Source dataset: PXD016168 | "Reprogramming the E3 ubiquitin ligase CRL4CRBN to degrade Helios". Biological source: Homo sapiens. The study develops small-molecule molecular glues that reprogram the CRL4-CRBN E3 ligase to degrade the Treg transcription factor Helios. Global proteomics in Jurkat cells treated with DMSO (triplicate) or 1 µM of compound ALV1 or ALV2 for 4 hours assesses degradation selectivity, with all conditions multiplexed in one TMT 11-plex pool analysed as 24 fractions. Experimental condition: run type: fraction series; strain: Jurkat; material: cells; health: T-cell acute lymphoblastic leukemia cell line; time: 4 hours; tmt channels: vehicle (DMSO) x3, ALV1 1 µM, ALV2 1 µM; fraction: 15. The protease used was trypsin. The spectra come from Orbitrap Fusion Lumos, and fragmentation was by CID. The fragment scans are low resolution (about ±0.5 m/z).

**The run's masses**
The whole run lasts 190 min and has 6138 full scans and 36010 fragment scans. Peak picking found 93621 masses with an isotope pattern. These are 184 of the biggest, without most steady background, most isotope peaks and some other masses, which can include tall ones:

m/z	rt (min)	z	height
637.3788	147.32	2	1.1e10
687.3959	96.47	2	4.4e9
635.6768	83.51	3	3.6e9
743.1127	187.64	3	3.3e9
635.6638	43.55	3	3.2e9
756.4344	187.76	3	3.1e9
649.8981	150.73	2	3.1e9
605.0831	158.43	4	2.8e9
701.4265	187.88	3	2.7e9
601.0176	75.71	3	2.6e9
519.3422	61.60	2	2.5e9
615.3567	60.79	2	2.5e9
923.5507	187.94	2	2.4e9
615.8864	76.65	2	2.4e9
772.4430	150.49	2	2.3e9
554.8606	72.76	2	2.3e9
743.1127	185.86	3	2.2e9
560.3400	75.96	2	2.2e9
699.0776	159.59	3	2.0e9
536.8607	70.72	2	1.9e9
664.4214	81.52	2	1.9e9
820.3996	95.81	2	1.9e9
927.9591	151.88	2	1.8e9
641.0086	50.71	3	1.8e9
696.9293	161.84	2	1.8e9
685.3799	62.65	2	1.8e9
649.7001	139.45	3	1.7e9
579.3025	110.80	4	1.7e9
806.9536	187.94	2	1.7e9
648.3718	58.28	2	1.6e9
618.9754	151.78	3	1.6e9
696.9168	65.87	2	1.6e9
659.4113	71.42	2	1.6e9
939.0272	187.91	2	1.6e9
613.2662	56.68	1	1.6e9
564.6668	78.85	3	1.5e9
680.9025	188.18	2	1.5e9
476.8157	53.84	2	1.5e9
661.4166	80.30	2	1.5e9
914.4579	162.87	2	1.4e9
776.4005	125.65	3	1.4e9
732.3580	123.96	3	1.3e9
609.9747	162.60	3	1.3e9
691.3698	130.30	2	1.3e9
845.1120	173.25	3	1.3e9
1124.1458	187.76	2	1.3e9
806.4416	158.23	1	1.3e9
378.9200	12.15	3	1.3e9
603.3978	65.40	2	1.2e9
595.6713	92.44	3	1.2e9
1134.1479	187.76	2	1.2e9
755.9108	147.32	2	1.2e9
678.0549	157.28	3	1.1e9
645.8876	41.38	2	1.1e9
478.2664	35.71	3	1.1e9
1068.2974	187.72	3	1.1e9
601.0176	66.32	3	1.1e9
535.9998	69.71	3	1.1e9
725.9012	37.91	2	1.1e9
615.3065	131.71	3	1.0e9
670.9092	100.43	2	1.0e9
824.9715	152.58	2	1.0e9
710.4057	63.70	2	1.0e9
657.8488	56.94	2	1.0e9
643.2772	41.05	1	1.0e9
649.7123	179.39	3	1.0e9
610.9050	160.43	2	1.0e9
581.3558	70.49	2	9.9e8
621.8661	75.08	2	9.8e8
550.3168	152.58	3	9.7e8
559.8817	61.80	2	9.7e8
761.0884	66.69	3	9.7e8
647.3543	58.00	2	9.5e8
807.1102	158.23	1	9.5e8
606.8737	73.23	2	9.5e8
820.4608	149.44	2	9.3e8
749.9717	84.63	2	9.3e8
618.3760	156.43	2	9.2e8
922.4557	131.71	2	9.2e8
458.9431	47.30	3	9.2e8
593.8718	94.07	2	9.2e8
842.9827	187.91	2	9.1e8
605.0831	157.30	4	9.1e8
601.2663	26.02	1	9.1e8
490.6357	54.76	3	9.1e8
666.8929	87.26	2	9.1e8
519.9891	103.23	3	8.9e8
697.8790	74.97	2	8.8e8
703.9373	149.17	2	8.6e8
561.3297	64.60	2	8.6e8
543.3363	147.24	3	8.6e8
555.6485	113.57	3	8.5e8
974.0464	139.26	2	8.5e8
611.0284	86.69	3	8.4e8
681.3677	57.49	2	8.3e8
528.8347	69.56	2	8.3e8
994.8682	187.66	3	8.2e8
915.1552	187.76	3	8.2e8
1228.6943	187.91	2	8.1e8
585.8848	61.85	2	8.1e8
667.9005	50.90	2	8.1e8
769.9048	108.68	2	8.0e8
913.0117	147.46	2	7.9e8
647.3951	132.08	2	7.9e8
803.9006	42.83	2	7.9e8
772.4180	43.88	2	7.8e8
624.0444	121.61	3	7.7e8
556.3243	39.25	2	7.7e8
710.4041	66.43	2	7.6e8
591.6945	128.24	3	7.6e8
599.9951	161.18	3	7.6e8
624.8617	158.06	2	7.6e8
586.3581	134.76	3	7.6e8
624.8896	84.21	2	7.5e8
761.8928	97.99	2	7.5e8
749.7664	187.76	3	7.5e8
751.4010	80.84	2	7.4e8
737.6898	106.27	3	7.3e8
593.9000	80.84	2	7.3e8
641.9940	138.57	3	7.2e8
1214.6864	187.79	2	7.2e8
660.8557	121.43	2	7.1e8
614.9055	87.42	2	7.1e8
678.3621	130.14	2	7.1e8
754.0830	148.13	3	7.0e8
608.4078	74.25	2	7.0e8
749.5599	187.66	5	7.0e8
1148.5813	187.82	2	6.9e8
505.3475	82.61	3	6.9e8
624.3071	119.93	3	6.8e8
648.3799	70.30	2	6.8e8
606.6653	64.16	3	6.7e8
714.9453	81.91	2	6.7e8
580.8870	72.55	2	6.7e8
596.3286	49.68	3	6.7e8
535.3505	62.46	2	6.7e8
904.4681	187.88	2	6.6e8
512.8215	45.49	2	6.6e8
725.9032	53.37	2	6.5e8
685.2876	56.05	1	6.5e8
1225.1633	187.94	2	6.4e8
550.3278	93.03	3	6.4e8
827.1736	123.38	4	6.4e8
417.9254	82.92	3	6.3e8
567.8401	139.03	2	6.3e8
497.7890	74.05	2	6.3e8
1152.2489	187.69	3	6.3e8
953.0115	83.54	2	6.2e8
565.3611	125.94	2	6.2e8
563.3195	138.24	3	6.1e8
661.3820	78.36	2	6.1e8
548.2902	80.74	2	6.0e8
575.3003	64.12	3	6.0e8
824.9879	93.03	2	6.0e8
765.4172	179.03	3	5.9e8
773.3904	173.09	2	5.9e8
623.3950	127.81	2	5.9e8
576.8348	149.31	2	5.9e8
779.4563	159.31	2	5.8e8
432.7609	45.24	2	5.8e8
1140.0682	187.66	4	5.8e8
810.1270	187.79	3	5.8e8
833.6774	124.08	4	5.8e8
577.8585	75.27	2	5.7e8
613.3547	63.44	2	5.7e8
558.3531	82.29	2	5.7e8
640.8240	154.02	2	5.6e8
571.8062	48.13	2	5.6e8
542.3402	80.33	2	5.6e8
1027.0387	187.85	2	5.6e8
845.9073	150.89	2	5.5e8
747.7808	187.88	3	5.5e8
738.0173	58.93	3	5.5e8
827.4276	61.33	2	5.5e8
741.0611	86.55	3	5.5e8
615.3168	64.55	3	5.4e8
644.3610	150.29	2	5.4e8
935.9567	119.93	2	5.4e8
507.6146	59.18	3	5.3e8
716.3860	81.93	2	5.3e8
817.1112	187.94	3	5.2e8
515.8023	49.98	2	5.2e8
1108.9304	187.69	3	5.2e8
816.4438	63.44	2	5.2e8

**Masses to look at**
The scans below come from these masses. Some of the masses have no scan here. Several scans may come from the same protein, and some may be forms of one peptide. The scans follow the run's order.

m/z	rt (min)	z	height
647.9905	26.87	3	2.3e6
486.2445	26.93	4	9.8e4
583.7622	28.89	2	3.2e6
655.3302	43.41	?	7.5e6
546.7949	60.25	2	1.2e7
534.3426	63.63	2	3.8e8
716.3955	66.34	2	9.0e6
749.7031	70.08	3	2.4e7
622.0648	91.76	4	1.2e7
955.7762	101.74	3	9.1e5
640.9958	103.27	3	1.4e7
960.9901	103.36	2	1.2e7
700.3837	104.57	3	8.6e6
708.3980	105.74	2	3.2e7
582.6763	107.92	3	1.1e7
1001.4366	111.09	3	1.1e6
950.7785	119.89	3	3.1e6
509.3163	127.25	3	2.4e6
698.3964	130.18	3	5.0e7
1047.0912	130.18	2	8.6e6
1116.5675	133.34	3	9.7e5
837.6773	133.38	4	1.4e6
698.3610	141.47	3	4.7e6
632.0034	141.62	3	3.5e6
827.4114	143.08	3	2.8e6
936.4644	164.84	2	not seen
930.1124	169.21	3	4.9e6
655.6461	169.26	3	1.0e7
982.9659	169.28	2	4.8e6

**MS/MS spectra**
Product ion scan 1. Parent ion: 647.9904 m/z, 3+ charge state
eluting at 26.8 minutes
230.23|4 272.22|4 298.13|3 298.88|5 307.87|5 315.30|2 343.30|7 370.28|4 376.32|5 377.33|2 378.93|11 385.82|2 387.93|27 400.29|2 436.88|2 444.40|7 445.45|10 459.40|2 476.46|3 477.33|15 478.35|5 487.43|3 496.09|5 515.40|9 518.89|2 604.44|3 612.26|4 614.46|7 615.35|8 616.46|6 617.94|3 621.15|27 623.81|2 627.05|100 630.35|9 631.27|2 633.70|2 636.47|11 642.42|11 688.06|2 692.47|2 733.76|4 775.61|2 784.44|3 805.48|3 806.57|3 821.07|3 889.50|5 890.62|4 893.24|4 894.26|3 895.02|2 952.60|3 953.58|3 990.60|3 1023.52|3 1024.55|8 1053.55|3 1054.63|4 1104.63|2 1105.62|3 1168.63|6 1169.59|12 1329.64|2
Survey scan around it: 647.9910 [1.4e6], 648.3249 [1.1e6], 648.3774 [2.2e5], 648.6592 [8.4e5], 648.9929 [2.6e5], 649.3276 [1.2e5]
Top candidate: (tmt)-VM(ox)SQNFTN(deam)C(cam)HTK(tmt) (prob. 0.98)
Protein: Ras GTPase-activating protein-binding protein 1 (G3BP1, Q13283)
Fragment ions: y1 (376.32); y2 (477.33); y3 (614.46); y3²⁺ (307.87); y4²⁺ (387.93); y5 (889.50); y5²⁺ (445.45); y6 (990.60); b2 (476.46); b5 (805.48); b6 (952.60); b7 (1053.55); b8 (1168.63); y4-H2O²⁺ (378.93); precursor-H2O³⁺ (642.42); y1 iso1 (377.33); y2 iso1 (478.35)

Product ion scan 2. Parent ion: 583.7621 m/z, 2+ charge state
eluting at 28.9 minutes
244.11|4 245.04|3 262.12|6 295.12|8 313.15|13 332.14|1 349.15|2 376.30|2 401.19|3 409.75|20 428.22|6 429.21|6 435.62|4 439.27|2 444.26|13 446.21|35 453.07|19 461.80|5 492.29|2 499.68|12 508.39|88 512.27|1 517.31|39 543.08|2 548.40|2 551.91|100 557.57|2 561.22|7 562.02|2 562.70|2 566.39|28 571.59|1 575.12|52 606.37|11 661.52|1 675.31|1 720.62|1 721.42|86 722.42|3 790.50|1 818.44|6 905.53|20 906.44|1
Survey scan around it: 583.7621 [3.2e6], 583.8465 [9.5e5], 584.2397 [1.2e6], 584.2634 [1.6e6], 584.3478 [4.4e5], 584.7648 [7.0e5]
Top candidate: (tmt)-DFNDPSQD (prob. 0.99)
Protein: Cytoplasmic aconitate hydratase (ACO1, P21399)
Fragment ions: y2 (262.12); y3 (349.15); y4 (446.21); y5 (561.22); b3 (606.37); b4 (721.42); b5 (818.44); b6 (905.53); y2-H2O (244.11); y4-H2O (428.22); precursor-H2O²⁺ (575.12); y5 iso1 (562.02); b4 iso1 (722.42); b6 iso1 (906.44)

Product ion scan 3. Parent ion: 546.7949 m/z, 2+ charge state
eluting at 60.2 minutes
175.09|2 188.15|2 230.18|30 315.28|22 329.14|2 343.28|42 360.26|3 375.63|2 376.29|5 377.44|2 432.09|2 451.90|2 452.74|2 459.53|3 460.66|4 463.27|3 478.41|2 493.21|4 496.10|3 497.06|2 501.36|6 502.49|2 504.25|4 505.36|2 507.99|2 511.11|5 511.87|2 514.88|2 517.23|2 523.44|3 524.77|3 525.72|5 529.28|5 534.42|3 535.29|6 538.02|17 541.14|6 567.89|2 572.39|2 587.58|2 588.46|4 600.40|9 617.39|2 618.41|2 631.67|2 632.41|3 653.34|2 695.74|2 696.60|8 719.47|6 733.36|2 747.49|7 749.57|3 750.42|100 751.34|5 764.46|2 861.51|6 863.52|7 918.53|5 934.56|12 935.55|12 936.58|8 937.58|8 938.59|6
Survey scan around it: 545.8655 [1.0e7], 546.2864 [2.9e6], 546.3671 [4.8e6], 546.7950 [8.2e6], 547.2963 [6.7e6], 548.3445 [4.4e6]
Top candidate: (tmt)-LPC(cam)FNGR (prob. 0.99)
Protein: Segment polarity protein dishevelled homolog DVL-2 (DVL2, O14641) (or a close relative)
Fragment ions: y4 (493.21); y6 (750.42); b1 (343.28); b3 (600.40); b4 (747.49); b5 (861.51); b6 (918.53); a1 (315.28); a3 (572.39); a4 (719.47); precursor-H2O²⁺ (538.02); y6 iso1 (751.34)

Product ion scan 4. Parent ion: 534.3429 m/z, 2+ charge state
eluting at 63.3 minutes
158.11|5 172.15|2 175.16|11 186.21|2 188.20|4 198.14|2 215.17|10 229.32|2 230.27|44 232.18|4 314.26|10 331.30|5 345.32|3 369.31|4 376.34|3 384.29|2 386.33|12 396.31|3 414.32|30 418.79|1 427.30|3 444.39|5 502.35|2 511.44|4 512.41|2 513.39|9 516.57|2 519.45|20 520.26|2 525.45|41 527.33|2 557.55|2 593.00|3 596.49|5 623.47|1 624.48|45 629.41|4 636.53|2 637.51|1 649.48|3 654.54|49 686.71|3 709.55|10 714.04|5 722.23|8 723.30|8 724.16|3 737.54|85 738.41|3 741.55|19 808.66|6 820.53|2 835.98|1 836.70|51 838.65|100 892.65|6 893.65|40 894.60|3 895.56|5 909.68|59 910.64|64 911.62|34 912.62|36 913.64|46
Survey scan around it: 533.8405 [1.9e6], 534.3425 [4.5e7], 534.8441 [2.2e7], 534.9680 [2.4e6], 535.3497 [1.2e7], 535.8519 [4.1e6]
Top candidate: (tmt)-PSPLLVGR (prob. 0.99)
Protein: Ras GTPase-activating protein-binding protein 1 (G3BP1, Q13283) (or a close relative)
Fragment ions: y1 (175.16); y2 (232.18); y3 (331.30); y4 (444.39); y6 (654.54); y7 (741.55); b2 (414.32); b3 (511.44); b4 (624.48); b5 (737.54); b6 (836.70); b7 (893.65); y1-NH3 (158.11); y2-NH3 (215.17); y3-NH3 (314.26); y4-NH3 (427.30); b2-H2O (396.31); a2 (386.33); a4 (596.49); a5 (709.55); a6 (808.66); precursor-H2O²⁺ (525.45); b3 iso1 (512.41); b5 iso1 (738.41); b7 iso1 (894.60)

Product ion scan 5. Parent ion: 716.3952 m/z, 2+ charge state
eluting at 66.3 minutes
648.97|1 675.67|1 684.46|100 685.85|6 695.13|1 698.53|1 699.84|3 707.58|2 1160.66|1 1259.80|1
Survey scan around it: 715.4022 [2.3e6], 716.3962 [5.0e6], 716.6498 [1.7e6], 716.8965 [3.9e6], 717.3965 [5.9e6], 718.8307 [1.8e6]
Top candidate: (tmt)-GEM(ox)NVTLGIPR (prob. 0.60)
Protein: DNA-directed RNA polymerase I subunit RPA1 (POLR1A, O95602), if the peptide is right
Fragment ions: b9 (1160.66); precursor-H2O²⁺ (707.58)

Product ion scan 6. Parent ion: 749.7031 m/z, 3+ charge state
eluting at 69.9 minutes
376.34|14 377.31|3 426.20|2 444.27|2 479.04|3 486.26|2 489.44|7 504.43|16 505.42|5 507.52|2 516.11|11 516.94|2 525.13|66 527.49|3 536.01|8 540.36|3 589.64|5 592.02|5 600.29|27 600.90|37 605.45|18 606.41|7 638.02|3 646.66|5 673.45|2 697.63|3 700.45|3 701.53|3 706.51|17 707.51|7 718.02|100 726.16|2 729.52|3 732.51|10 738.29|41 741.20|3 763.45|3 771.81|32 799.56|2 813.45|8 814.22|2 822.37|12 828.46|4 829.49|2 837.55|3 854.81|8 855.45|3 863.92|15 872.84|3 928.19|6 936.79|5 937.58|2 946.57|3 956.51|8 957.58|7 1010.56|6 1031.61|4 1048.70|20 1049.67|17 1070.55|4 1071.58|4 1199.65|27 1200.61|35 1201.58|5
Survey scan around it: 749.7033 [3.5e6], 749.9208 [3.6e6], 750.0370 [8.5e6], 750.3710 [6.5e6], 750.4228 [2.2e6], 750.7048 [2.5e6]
Top candidate: (tmt)-FYC(cam)QQNEPNMTTQK(tmt) (prob. 0.99)
Protein: Zinc finger MYM-type protein 2 (ZMYM2, Q9UBW7)
Fragment ions: y1 (376.34); y2 (504.43); y3 (605.45); y4 (706.51); y5 (837.55); y7 (1048.70); y7²⁺ (525.13); y12²⁺ (854.81); b2 (540.36); b3 (700.45); b4 (828.46); b5 (956.51); b6 (1070.55); b6²⁺ (536.01); b7 (1199.65); b7²⁺ (600.29); b10²⁺ (771.81); y7-NH3 (1031.61); y2 iso1 (505.42); y3 iso1 (606.41); y4 iso1 (707.51); b4 iso1 (829.49)

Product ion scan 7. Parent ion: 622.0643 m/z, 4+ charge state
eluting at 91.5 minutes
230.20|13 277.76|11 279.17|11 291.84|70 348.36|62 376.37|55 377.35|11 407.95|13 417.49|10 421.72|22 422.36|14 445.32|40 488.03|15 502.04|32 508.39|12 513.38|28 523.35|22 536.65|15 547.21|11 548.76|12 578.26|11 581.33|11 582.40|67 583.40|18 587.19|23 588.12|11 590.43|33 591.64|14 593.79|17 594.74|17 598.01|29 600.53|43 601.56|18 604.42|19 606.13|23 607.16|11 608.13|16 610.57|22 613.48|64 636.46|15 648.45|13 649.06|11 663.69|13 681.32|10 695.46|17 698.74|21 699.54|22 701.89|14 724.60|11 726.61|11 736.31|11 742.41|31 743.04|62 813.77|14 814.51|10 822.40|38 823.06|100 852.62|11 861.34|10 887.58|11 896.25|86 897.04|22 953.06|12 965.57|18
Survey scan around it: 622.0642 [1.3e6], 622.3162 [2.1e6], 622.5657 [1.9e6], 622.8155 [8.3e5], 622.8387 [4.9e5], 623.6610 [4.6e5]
Top candidate: (tmt)-GSAHLFC(cam)STTC(cam)LSSFSHK(tmt) (prob. 0.99)
Protein: Zinc finger MYM-type protein 2 (ZMYM2, Q9UBW7) (or a close relative)
Fragment ions: y1 (376.37); y2 (513.38); y3 (600.53); y9²⁺ (648.45); y11²⁺ (742.41); y12²⁺ (822.40); y13²⁺ (896.25); b3 (445.32); b4 (582.40); b4²⁺ (291.84); b5 (695.46); b5²⁺ (348.36); b7²⁺ (502.04); b11²⁺ (726.61); y8²⁺ or y13³⁺ (598.01); y1 iso1 (377.35); y3 iso1 (601.56)

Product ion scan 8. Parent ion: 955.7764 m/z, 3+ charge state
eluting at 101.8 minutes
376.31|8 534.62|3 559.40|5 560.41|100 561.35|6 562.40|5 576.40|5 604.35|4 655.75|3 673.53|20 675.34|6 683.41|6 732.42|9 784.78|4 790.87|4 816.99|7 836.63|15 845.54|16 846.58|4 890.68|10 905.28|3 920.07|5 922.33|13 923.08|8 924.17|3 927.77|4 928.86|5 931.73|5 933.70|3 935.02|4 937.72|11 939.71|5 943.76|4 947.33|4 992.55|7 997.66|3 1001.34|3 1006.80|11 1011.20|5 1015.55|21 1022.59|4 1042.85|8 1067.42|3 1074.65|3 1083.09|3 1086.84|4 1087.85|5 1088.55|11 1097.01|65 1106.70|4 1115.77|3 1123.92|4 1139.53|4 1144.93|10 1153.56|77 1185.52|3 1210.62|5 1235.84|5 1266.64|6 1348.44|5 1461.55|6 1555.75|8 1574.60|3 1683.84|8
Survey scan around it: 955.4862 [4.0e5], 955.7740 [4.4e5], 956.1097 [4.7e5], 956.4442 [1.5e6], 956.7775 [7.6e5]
Top candidate: (tmt)-M(ox)ANGLIM(ox)NC(cam)C(cam)EQC(cam)GEYLPSK(tmt) (prob. 0.99)
Protein: Zinc finger MYM-type protein 2 (ZMYM2, Q9UBW7)
Fragment ions: y1 (376.31); y3 (560.41); y4 (673.53); y5 (836.63); y7 (1022.59); y13²⁺ (937.72); y14²⁺ (1011.20); b5 (732.42); b6 (845.54); b7 (992.55); b8 (1106.70); b9 (1266.64); b11 (1555.75); b12 (1683.84); b13²⁺ (922.33); b15²⁺ (1015.55); b16²⁺ (1097.01); b17²⁺ (1153.56); b15-H2O²⁺ (1006.80); b17-H2O²⁺ or b17-NH3²⁺ (1144.93); y3 iso1 (561.35); b6 iso1 (846.58)

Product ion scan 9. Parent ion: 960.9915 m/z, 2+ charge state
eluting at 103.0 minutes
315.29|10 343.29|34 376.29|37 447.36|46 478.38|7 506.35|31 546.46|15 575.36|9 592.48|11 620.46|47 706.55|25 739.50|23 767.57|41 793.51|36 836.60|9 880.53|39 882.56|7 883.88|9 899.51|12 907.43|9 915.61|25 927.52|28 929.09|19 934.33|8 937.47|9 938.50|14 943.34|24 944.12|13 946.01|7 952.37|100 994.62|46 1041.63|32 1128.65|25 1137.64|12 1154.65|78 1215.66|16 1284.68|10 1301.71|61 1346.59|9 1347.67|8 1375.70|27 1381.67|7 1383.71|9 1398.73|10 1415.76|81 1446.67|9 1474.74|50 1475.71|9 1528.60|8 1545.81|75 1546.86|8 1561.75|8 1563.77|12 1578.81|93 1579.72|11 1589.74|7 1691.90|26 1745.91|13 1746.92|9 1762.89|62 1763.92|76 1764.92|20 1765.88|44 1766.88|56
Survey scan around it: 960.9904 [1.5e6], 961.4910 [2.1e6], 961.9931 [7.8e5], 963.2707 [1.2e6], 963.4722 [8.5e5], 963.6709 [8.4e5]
Top candidate: (tmt)-LYNFC(cam)NSSC(cam)VAK(tmt) (prob. 0.99)
Protein: Zinc finger MYM-type protein 2 (ZMYM2, Q9UBW7)
Fragment ions: y1 (376.29); y2 (447.36); y3 (546.46); y4 (706.55); y5 (793.51); y6 (880.53); y7 (994.62); y8 (1154.65); y9 (1301.71); y10 (1415.76); y11 (1578.81); b1 (343.29); b2 (506.35); b3 (620.46); b4 (767.57); b5 (927.52); b6 (1041.63); b7 (1128.65); b8 (1215.66); b9 (1375.70); b10 (1474.74); b11 (1545.81); y8-NH3 (1137.64); y9-NH3 (1284.68); y10-NH3 (1398.73); y11-NH3 (1561.75); b11-NH3 (1528.60); a1 (315.29); a2 (478.38); a3 (592.48); a4 (739.50); a5 (899.51); precursor-H2O²⁺ (952.37); b10 iso1 (1475.71); b11 iso1 (1546.86); y11 iso1 (1579.72)

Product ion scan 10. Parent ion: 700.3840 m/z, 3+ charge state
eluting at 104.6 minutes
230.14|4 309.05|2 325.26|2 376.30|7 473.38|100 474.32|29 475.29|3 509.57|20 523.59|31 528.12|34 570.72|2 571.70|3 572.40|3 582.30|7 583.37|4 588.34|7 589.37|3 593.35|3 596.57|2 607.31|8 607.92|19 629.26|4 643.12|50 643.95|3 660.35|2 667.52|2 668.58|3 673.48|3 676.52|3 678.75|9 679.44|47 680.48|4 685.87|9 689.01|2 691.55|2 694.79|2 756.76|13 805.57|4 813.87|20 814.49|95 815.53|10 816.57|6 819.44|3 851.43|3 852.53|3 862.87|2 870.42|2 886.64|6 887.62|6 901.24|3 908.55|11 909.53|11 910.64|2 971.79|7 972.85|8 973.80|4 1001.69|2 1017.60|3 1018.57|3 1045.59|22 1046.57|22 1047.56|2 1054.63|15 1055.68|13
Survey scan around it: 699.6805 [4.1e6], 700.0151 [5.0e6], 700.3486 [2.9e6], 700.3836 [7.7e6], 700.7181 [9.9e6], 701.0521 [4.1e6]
Top candidate: (tmt)-MITEFGHPAAINDPK(tmt) (prob. 0.98)
Protein: WD repeat-containing protein WRAP73 (WRAP73, Q9P2S5)
Fragment ions: y1 (376.30); y2 (473.38); y3 (588.34); y5 (815.53); y6 (886.64); y8 (1054.63); y8²⁺ (528.12); y9²⁺ (596.57); b5 (851.43); b6 (908.55); b7 (1045.59); b7²⁺ (523.59); b9²⁺ (607.31); b10²⁺ (643.12); b12²⁺ (756.76); b13²⁺ or y13²⁺ (813.87); y3 iso1 (589.37); y5 iso1 (816.57)

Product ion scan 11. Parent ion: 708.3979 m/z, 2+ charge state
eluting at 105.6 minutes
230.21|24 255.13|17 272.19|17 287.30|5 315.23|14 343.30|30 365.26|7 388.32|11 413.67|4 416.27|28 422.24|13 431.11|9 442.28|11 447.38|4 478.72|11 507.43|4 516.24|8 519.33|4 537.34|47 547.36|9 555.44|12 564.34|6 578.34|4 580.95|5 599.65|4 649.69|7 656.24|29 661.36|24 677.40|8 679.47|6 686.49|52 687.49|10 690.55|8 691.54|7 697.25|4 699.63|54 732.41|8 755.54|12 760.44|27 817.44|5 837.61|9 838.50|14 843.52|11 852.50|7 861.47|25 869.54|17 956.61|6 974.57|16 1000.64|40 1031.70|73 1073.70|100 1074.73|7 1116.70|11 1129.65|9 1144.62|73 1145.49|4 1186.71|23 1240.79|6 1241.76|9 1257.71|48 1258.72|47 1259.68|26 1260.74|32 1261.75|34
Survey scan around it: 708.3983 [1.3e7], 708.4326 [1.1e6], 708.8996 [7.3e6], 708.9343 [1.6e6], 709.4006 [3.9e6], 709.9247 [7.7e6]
Top candidate: (tmt)-GEMNVTLGIPR (prob. 0.99)
Protein: DNA-directed RNA polymerase I subunit RPA1 (POLR1A, O95602)
Fragment ions: y2 (272.19); y4 (442.28); y5 (555.44); y7 (755.54); y8 (869.54); y9 (1000.64); y10 (1129.65); b1 (287.30); b2 (416.27); b3 (547.36); b4 (661.36); b5 (760.44); b6 (861.47); b7 (974.57); b8 (1031.70); b9 (1144.62); b10 (1241.76); y2-NH3 (255.13); y8-NH3 (852.50); b6-H2O (843.52); b7-H2O (956.61); a2 (388.32); a3 (519.33); a5 (732.41); a9 (1116.70); precursor-H2O²⁺ (699.63); b9 iso1 (1145.49)

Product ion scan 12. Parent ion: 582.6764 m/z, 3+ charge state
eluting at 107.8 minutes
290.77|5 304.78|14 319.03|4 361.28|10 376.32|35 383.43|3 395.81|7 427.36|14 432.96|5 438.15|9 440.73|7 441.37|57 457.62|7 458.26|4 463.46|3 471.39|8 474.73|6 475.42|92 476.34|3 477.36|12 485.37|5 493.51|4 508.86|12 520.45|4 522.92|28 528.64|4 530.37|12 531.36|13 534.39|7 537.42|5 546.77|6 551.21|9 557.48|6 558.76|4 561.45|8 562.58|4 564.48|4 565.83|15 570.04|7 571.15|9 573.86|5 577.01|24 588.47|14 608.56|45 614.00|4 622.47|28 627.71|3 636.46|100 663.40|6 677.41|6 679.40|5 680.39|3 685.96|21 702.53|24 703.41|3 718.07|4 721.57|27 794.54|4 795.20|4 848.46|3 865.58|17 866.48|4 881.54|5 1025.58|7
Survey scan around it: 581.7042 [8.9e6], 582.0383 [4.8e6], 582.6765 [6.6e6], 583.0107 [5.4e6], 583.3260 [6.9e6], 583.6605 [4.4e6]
Top candidate: (tmt)-QLHLC(cam)YNIVK(tmt) (prob. 0.99)
Protein: Peptide-N(4)-(N-acetyl-beta-glucosaminyl)asparagine amidase (NGLY1, Q96IV0)
Fragment ions: y1 (376.32); y2 (475.42); y3 (588.47); y4 (702.53); y5 (865.58); y6 (1025.58); y7²⁺ (570.04); b2 (471.39); b3 (608.56); b3²⁺ (304.78); b4 (721.57); b4²⁺ (361.28); b5 (881.54); b5²⁺ (441.37); b6²⁺ (522.92); b8²⁺ (636.46); b9²⁺ (685.96); precursor-H2O³⁺ (577.01); y2 iso1 (476.34); y5 iso1 (866.48)

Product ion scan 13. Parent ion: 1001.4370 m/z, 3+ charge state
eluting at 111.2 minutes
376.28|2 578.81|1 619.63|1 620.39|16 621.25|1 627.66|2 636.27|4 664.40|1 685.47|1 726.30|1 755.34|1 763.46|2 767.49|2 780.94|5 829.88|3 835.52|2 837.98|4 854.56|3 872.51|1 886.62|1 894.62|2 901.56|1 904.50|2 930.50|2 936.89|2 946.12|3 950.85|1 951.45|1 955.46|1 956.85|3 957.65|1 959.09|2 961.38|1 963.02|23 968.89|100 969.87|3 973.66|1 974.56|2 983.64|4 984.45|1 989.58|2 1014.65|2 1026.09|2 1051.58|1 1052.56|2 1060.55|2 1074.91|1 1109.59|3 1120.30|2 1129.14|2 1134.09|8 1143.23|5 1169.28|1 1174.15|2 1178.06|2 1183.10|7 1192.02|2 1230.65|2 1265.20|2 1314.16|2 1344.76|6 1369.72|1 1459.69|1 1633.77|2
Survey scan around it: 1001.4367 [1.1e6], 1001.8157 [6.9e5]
Top candidate: (tmt)-AVSGYQS(ph)HDDSSDNSEC(cam)SFPFK(tmt) (prob. 0.80); or (tmt)-AVS(ph)GYQSHDDSSDNSEC(cam)SFPFK(tmt) (prob. 0.15)
Positional isomers that this scan does not fully resolve.
Protein: Zinc finger MYM-type protein 2 (ZMYM2, Q9UBW7)
Fragment ions (top candidate): y1 (376.28); y3 (620.39); y4 (767.49); y5 (854.56); y6 (1014.65); y8 (1230.65); y9 (1344.76); y12 (1633.77); b13²⁺ (829.88); b21²⁺ (1314.16); b7-H3PO4 (904.50); b10-H3PO4²⁺ (636.27); b13-H3PO4²⁺ (780.94); b14-H3PO4²⁺ (837.98); b16-H3PO4²⁺ (946.12); b17-H3PO4²⁺ (1026.09); b18-H2O²⁺ (1109.59); b19-H3PO4²⁺ (1143.23); b19-H2O²⁺ (1183.10); precursor-H3PO4³⁺ (968.89); y3 iso1 (621.25)

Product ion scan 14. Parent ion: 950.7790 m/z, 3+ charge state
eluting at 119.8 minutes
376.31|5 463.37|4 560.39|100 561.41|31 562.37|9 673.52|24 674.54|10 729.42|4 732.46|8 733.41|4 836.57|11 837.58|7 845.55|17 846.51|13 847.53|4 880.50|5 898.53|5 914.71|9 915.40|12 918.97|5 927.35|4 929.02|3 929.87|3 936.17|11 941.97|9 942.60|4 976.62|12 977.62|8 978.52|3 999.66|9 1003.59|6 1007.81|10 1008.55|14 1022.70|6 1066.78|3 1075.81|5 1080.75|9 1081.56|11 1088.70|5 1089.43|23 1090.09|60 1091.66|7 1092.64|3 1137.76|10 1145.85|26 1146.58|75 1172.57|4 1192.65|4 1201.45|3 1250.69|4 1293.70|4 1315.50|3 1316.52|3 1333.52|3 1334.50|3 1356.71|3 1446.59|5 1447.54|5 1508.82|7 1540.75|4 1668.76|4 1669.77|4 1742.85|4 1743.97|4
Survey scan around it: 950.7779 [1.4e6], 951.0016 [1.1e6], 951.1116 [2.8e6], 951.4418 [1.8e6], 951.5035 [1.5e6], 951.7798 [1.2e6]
Top candidate: (tmt)-M(ox)ANGLIMNC(cam)C(cam)EQC(cam)GEYLPSK(tmt) at M+1 (prob. 0.70); or (tmt)-M(ox)ANGLIMN(deam)C(cam)C(cam)EQC(cam)GEYLPSK(tmt) (prob. 0.20); or (tmt)-M(ox)AN(deam)GLIMNC(cam)C(cam)EQC(cam)GEYLPSK(tmt) (prob. 0.10)
Either deamidation, or the instrument picked a heavier isotope.
Protein: Zinc finger MYM-type protein 2 (ZMYM2, Q9UBW7)
Fragment ions (top candidate): y1 (376.31); y2 (463.37); y3 (560.39); y4 (673.52); y5 (836.57); y7 (1022.70); y12²⁺ (880.50); b5 (732.46); b6 (845.55); b7 (976.62); b9 (1250.69); b13²⁺ (914.71); b15²⁺ (1007.81); b16²⁺ (1089.43); b17²⁺ (1145.85); y9-NH3 (1293.70); y12-NH3 (1742.85); y18-H2O²⁺ (1192.65); y3 iso1 (561.41); y4 iso1 (674.54); b5 iso1 (733.41); y5 iso1 (837.58); b7 iso1 (977.62); y12-NH3 iso1 (1743.97)

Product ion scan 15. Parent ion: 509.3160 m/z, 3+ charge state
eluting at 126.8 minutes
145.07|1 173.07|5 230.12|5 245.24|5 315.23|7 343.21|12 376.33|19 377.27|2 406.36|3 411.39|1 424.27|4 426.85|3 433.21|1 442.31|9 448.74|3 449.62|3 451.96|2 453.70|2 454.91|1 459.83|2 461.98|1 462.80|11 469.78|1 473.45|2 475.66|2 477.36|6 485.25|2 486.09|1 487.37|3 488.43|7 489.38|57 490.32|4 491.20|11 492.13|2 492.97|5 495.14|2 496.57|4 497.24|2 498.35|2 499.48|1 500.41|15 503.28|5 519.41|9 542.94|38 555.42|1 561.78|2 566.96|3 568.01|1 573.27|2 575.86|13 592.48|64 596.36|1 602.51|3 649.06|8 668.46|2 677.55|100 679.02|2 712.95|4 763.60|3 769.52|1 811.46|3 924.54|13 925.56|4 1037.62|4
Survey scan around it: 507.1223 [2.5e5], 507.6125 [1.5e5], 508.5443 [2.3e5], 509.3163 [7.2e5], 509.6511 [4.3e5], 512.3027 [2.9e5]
Top candidate: TAGLVMTHLILK(tmt) (prob. 0.99)
Protein: Condensin complex subunit 1 (NCAPD2, Q15021)
Fragment ions: y1 (376.33); y2 (489.38); y2²⁺ (245.24); y3 (602.51); y5²⁺ (426.85); y6²⁺ (477.36); y7²⁺ (542.94); y8²⁺ (592.48); y9²⁺ (649.06); y10²⁺ (677.55); y11²⁺ (712.95); b2 (173.07); b3 (230.12); b4 (343.21); b5 (442.31); b8 (811.46); b8²⁺ (406.36); b9 (924.54); b9²⁺ (462.80); b10 (1037.62); b10²⁺ (519.41); b11²⁺ (575.86); b5-H2O (424.27); b11-H2O²⁺ (566.96); a4 (315.23); y1 iso1 (377.27); y2 iso1 (490.32); b9 iso1 (925.56)

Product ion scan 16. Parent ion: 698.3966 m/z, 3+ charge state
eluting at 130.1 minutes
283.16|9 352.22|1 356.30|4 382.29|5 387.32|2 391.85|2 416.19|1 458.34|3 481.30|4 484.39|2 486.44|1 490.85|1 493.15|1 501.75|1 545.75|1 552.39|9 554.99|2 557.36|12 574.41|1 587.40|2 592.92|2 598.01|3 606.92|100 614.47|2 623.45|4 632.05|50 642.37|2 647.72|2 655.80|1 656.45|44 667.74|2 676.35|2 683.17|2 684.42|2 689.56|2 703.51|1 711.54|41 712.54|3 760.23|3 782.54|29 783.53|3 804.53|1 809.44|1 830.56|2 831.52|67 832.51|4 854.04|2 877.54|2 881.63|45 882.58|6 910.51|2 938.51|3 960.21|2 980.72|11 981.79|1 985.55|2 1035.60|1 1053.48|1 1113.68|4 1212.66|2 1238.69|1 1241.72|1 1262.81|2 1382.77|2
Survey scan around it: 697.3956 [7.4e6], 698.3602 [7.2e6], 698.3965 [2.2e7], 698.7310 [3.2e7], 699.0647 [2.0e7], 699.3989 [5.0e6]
Top candidate: (tmt)-ELC(cam)AQPGQVVAPGAVLVR (prob. 0.99)
Protein: RNA polymerase II subunit A C-terminal domain phosphatase (CTDP1, Q9Y5B0)
Fragment ions: y5 (557.36); y7 (711.54); y7²⁺ (356.30); y8 (782.54); y9 (881.63); y10 (980.72); y13 (1262.81); y13²⁺ (632.05); b5 (831.52); b7 (985.55); b8 (1113.68); b9 (1212.66); b9²⁺ (606.92); b10²⁺ (656.45); b11 (1382.77); b15²⁺ (854.04); b17²⁺ (960.21); b9-H2O²⁺ (598.01); y7 iso1 (712.54); y8 iso1 (783.53); b5 iso1 (832.51); y9 iso1 (882.58); y10 iso1 (981.79)

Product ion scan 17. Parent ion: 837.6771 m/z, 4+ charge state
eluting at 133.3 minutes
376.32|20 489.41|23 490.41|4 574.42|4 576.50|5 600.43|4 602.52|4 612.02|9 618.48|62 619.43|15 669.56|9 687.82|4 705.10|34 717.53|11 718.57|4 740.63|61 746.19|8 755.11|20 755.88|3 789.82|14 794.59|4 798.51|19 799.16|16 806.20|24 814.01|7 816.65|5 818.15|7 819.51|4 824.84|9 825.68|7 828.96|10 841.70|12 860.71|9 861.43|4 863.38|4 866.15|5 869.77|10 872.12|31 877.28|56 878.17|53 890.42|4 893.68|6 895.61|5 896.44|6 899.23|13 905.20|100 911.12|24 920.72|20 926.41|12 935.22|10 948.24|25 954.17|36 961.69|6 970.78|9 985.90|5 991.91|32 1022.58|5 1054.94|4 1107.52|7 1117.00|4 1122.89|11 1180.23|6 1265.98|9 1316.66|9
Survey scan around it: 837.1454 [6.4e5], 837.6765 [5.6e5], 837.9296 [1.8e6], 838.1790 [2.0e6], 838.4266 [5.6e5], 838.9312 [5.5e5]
Top candidate: (tmt)-VTYSNVEEADAAMAASPHAVDGNTVELK(tmt) (prob. 0.99)
Protein: Heterogeneous nuclear ribonucleoprotein A0 (HNRNPA0, Q13151)
Fragment ions: y1 (376.32); y2 (489.41); y3 (618.48); y4 (717.53); y9²⁺ (602.52); y12²⁺ (755.11); y13²⁺ (798.51); y15²⁺ (869.77); y16²⁺ (935.22); y17²⁺ (970.78); b5 (794.59); b6 (893.68); b7 (1022.58); b9²⁺ (612.02); b10²⁺ (669.56); b11²⁺ (705.10); b12²⁺ (740.63); b14²⁺ (841.70); b15²⁺ (877.28); b16²⁺ (920.72); b20²⁺ (1122.89); b21²⁺ (1180.23); b23²⁺ (1265.98); y3-H2O (600.43); y15-H2O²⁺ (860.71); y17-H2O²⁺ (961.69); y2 iso1 (490.41); y3 iso1 (619.43); y4 iso1 (718.57)

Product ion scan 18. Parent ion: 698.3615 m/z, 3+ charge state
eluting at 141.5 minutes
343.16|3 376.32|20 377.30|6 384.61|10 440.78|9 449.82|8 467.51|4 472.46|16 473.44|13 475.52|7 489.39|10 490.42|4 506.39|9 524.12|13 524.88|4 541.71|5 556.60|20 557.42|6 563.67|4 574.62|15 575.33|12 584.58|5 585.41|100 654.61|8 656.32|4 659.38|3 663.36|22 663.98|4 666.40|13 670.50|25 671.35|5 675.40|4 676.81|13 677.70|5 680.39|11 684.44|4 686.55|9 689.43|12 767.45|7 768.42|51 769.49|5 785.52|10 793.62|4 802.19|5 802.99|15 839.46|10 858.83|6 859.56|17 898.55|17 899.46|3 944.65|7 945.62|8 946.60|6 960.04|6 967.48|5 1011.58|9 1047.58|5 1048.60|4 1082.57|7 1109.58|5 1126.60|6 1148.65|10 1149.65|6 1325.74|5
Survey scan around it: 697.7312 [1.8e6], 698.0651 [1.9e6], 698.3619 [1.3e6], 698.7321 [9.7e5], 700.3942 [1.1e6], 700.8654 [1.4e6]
Top candidate: (tmt)-QYYTLLN(deam)QAPDMLHR (prob. 0.99)
Protein: Ras GTPase-activating protein-binding protein 1 (G3BP1, Q13283)
Fragment ions: y6 (768.42); y7 (839.46); y8 (967.48); y9 (1082.57); b3 (684.44); b4 (785.52); b5 (898.55); b6 (1011.58); b6²⁺ (506.39); b7 (1126.60); b9 (1325.74); b9²⁺ (663.36); b14²⁺ (960.04); y14-H2O²⁺ (859.56); b3-H2O (666.40); b4-H2O (767.45); b7-NH3 (1109.58); a3 (656.32); b5 iso1 (899.46)

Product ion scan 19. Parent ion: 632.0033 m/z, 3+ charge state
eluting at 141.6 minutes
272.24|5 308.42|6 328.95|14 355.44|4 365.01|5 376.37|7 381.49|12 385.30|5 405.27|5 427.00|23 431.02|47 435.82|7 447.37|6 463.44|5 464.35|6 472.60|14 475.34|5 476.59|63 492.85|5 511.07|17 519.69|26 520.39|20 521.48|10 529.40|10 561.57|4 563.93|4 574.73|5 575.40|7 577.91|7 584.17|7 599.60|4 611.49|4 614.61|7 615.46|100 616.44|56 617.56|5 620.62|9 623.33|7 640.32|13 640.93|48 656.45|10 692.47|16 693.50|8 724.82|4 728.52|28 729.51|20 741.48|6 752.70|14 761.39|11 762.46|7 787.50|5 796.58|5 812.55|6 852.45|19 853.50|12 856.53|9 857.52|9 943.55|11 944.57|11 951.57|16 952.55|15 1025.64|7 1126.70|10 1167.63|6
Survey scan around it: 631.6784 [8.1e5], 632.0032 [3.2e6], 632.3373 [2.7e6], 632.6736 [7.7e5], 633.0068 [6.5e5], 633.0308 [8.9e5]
Top candidate: (tmt)-DLAYC(cam)VSQLPLTER (prob. 0.99)
Protein: Condensin complex subunit 1 (NCAPD2, Q15021)
Fragment ions: y3 (405.27); y5 (615.46); y5²⁺ (308.42); y6 (728.52); y7 (856.53); y8 (943.55); y8²⁺ (472.60); b3 (529.40); b4 (692.47); b5 (852.45); b5²⁺ (427.00); b6 (951.57); b6²⁺ (476.59); b7²⁺ (519.69); b9²⁺ (640.32); y9-NH3 (1025.64); b7-H2O²⁺ (511.07); b4 iso1 (693.50); b5 iso1 (853.50)

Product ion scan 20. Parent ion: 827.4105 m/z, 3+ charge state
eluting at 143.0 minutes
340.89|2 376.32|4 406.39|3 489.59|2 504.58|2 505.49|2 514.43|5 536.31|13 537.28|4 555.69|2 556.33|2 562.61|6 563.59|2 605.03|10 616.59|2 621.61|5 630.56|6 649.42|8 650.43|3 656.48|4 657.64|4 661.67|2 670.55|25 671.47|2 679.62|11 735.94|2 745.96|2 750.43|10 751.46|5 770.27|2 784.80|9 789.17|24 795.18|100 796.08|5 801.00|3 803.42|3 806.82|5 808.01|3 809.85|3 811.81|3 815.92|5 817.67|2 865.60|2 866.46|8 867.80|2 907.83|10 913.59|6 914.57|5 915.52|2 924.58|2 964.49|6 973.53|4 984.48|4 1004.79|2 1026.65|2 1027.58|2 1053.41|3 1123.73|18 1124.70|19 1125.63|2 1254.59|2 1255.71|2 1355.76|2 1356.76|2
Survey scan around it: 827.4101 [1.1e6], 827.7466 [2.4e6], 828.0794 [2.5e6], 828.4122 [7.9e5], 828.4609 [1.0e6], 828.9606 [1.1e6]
Top candidate: (tmt)-RQPS(ph)MSETMPLYTLC(cam)K(tmt) (prob. 0.85); or (tmt)-RQPSMS(ph)ETMPLYTLC(cam)K(tmt) (prob. 0.10)
Positional isomers that this scan does not fully resolve.
Protein: RNA polymerase II subunit A C-terminal domain phosphatase (CTDP1, Q9Y5B0)
Fragment ions (top candidate): y1 (376.32); y2 (536.31); y3 (649.42); y5 (913.59); y6 (1026.65); y7 (1123.73); y9 (1355.76); b9²⁺ (679.62); b11²⁺ (784.80); b5-H3PO4²⁺ (406.39); b8-H2O²⁺ (605.03); b9-H3PO4²⁺ (630.56); b9-H2O²⁺ (670.55); b10-H3PO4 (1356.76); y4 or a4 (750.43); b13-H2O²⁺ or b13-NH3²⁺ (907.83); precursor-H3PO4³⁺ (795.18); y2 iso1 (537.28); y3 iso1 (650.43); y5 iso1 (914.57)

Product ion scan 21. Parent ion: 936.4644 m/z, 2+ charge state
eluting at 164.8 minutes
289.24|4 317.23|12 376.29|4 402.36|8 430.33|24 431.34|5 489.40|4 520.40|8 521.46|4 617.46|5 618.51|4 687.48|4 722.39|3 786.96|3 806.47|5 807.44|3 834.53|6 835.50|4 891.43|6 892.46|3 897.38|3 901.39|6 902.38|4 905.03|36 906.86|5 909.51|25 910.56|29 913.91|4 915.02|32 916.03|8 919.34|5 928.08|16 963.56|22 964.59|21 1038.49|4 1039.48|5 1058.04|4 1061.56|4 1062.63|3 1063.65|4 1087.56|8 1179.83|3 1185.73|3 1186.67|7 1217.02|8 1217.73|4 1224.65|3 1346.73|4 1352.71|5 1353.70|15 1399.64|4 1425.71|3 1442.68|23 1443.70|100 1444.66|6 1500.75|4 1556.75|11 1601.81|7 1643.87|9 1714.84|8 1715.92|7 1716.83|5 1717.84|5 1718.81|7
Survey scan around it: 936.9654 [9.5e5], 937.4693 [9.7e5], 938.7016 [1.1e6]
Top candidate: (tmt)-SLPC(cam)FEPYEFTPR (prob. 0.99)
Protein: DNA-directed RNA polymerase I subunit RPA1 (POLR1A, O95602)
Fragment ions: y4 (520.40); y7 (909.51); y8 (1038.49); y9 (1185.73); y11 (1442.68); b1 (317.23); b2 (430.33); b4 (687.48); b5 (834.53); b6 (963.56); b9 (1352.71); y7-H2O (891.43); y11-NH3 (1425.71); a1 (289.24); a2 (402.36); a5 (806.47); b2 iso1 (431.34); y4 iso1 (521.46)

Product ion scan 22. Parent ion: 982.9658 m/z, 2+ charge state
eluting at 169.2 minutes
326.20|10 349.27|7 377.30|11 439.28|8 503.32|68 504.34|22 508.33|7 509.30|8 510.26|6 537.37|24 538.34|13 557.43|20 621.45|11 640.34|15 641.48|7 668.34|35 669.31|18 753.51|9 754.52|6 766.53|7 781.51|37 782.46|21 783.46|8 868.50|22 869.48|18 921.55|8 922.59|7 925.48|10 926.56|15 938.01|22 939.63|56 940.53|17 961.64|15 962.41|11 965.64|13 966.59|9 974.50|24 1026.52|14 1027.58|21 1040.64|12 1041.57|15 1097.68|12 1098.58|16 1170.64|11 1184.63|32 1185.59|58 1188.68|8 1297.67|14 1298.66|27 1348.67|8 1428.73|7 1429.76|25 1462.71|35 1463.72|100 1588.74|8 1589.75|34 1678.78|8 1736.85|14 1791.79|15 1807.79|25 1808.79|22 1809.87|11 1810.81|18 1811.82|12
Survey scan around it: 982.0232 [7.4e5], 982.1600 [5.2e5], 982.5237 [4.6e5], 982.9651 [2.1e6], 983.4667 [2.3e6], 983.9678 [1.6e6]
Top candidate: (tmt)-FC(cam)MISATFC(cam)DSQLR (prob. 0.99)
Protein: Condensin complex subunit 1 (NCAPD2, Q15021)
Fragment ions: y4 (503.32); y7 (925.48); y8 (1026.52); y9 (1097.68); y10 (1184.63); y11 (1297.67); y12 (1428.73); y13 (1588.74); b1 (377.30); b2 (537.37); b3 (668.34); b4 (781.51); b5 (868.50); b6 (939.63); b7 (1040.64); b10 (1462.71); b6-H2O (921.55); a1 (349.27); a2 (509.30); a3 (640.34); a4 (753.51); y4 iso1 (504.34); b3 iso1 (669.31); b4 iso1 (782.46); b6 iso1 (940.53)

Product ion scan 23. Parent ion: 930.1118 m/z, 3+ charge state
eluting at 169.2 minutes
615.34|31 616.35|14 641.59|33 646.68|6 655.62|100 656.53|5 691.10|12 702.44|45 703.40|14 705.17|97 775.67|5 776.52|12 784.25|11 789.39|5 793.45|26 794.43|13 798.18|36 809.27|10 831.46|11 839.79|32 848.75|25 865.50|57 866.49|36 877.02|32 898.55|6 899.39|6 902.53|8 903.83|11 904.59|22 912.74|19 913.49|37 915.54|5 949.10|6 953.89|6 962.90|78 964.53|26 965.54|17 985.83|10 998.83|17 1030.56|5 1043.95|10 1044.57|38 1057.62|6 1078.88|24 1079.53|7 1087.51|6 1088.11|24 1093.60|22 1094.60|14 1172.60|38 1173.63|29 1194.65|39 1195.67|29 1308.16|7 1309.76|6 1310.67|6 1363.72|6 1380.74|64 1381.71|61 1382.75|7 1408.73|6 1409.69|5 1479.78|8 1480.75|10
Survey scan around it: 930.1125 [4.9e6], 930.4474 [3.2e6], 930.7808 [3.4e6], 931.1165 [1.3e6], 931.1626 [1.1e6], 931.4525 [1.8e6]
Top candidate: (tmt)-YVWDYTDHVWTEVYSPSQQR (prob. 0.99)
Protein: Peptide-N(4)-(N-acetyl-beta-glucosaminyl)asparagine amidase (NGLY1, Q96IV0)
Fragment ions: y5 (615.34); y6 (702.44); y7 (865.50); y8 (964.53); y9 (1093.60); y10 (1194.65); y11 (1380.74); y11²⁺ (691.10); y12 (1479.78); y13²⁺ (809.27); y16²⁺ (998.83); b4 (793.45); b6 (1057.62); b7 (1172.60); b8 (1309.76); b8²⁺ (655.62); b9 (1408.73); b9²⁺ (705.17); b10²⁺ (798.18); b11²⁺ (848.75); b13²⁺ (962.90); b14²⁺ (1043.95); b15²⁺ (1087.51); y11-NH3 (1363.72); y5 iso1 (616.35); y6 iso1 (703.40); b4 iso1 (794.43); y8 iso1 (965.54); y9 iso1 (1094.60); b7 iso1 (1173.63); y10 iso1 (1195.67); b8 iso1 (1310.67); y11 iso1 (1381.71); b9 iso1 (1409.69)

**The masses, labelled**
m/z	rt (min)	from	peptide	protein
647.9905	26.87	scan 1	(tmt)-VM(ox)SQNFTN(deam)C(cam)HTK(tmt)	G3BP1
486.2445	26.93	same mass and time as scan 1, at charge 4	(tmt)-VM(ox)SQNFTN(deam)C(cam)HTK(tmt)	G3BP1
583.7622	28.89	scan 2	(tmt)-DFNDPSQD	ACO1
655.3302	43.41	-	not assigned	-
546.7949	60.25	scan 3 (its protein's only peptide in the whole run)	(tmt)-LPC(cam)FNGR	DVL2 (or a close relative) (rests on one peptide)
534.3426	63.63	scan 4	(tmt)-PSPLLVGR	G3BP1 (or a close relative)
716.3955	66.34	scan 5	(tmt)-GEM(ox)NVTLGIPR (uncertain)	POLR1A, if the peptide is right
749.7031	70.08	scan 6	(tmt)-FYC(cam)QQNEPNMTTQK(tmt)	ZMYM2
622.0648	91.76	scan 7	(tmt)-GSAHLFC(cam)STTC(cam)LSSFSHK(tmt)	ZMYM2 (or a close relative)
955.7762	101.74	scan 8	(tmt)-M(ox)ANGLIM(ox)NC(cam)C(cam)EQC(cam)GEYLPSK(tmt)	ZMYM2
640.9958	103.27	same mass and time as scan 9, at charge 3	(tmt)-LYNFC(cam)NSSC(cam)VAK(tmt)	ZMYM2
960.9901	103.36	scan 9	(tmt)-LYNFC(cam)NSSC(cam)VAK(tmt)	ZMYM2
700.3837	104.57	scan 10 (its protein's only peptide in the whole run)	(tmt)-MITEFGHPAAINDPK(tmt)	WRAP73 (rests on one peptide)
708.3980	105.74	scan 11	(tmt)-GEMNVTLGIPR	POLR1A
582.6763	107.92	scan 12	(tmt)-QLHLC(cam)YNIVK(tmt)	NGLY1
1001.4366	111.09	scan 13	(tmt)-AVSGYQS(ph)HDDSSDNSEC(cam)SFPFK(tmt) (site uncertain)	ZMYM2
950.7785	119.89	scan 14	(tmt)-M(ox)ANGLIMNC(cam)C(cam)EQC(cam)GEYLPSK(tmt) at M+1 (uncertain)	ZMYM2
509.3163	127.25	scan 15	TAGLVMTHLILK(tmt)	NCAPD2
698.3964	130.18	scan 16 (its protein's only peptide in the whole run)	(tmt)-ELC(cam)AQPGQVVAPGAVLVR	CTDP1 (rests on one peptide)
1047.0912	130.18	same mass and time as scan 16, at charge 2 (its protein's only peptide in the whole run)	(tmt)-ELC(cam)AQPGQVVAPGAVLVR	CTDP1 (rests on one peptide)
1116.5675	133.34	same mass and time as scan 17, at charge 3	(tmt)-VTYSNVEEADAAMAASPHAVDGNTVELK(tmt)	HNRNPA0
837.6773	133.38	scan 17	(tmt)-VTYSNVEEADAAMAASPHAVDGNTVELK(tmt)	HNRNPA0
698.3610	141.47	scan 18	(tmt)-QYYTLLN(deam)QAPDMLHR	G3BP1
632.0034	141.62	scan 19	(tmt)-DLAYC(cam)VSQLPLTER	NCAPD2
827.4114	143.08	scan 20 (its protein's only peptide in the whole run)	(tmt)-RQPS(ph)MSETMPLYTLC(cam)K(tmt) (site uncertain)	CTDP1 (rests on one peptide)
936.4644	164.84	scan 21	(tmt)-SLPC(cam)FEPYEFTPR	POLR1A
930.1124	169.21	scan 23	(tmt)-YVWDYTDHVWTEVYSPSQQR	NGLY1
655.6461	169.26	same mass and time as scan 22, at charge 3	(tmt)-FC(cam)MISATFC(cam)DSQLR	NCAPD2
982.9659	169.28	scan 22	(tmt)-FC(cam)MISATFC(cam)DSQLR	NCAPD2

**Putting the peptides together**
- Scans 1, 4 and 18: 3 peptides of Ras GTPase-activating protein-binding protein 1 (G3BP1, Q13283). These scans cover residues 6-13, 18-32 and 65-76 of its 466 residues. 1 of the peptides could also come from a close relative.
- Scans 6, 7, 8, 9, 13 and 14: 5 peptides of Zinc finger MYM-type protein 2 (ZMYM2, Q9UBW7). These scans cover residues 349-366, 458-477, 604-615, 799-812 and 1050-1071 of its 1377 residues. 1 of the peptides could also come from a close relative.
- Scans 11 and 21: 2 peptides of DNA-directed RNA polymerase I subunit RPA1 (POLR1A, O95602). These scans cover residues 934-946 and 1237-1247 of its 1720 residues. Scan 5 may belong here too.
- Scans 12 and 23: 2 peptides of Peptide-N(4)-(N-acetyl-beta-glucosaminyl)asparagine amidase (NGLY1, Q96IV0). These scans cover residues 329-348 and 492-501 of its 654 residues.
- Scans 15, 19 and 22: 3 peptides of Condensin complex subunit 1 (NCAPD2, Q15021). These scans cover residues 1044-1057, 1111-1122 and 1225-1238 of its 1401 residues.
- Scans 16 and 20: 2 peptides of RNA polymerase II subunit A C-terminal domain phosphatase (CTDP1, Q9Y5B0). These scans cover residues 93-110 and 836-851 of its 961 residues.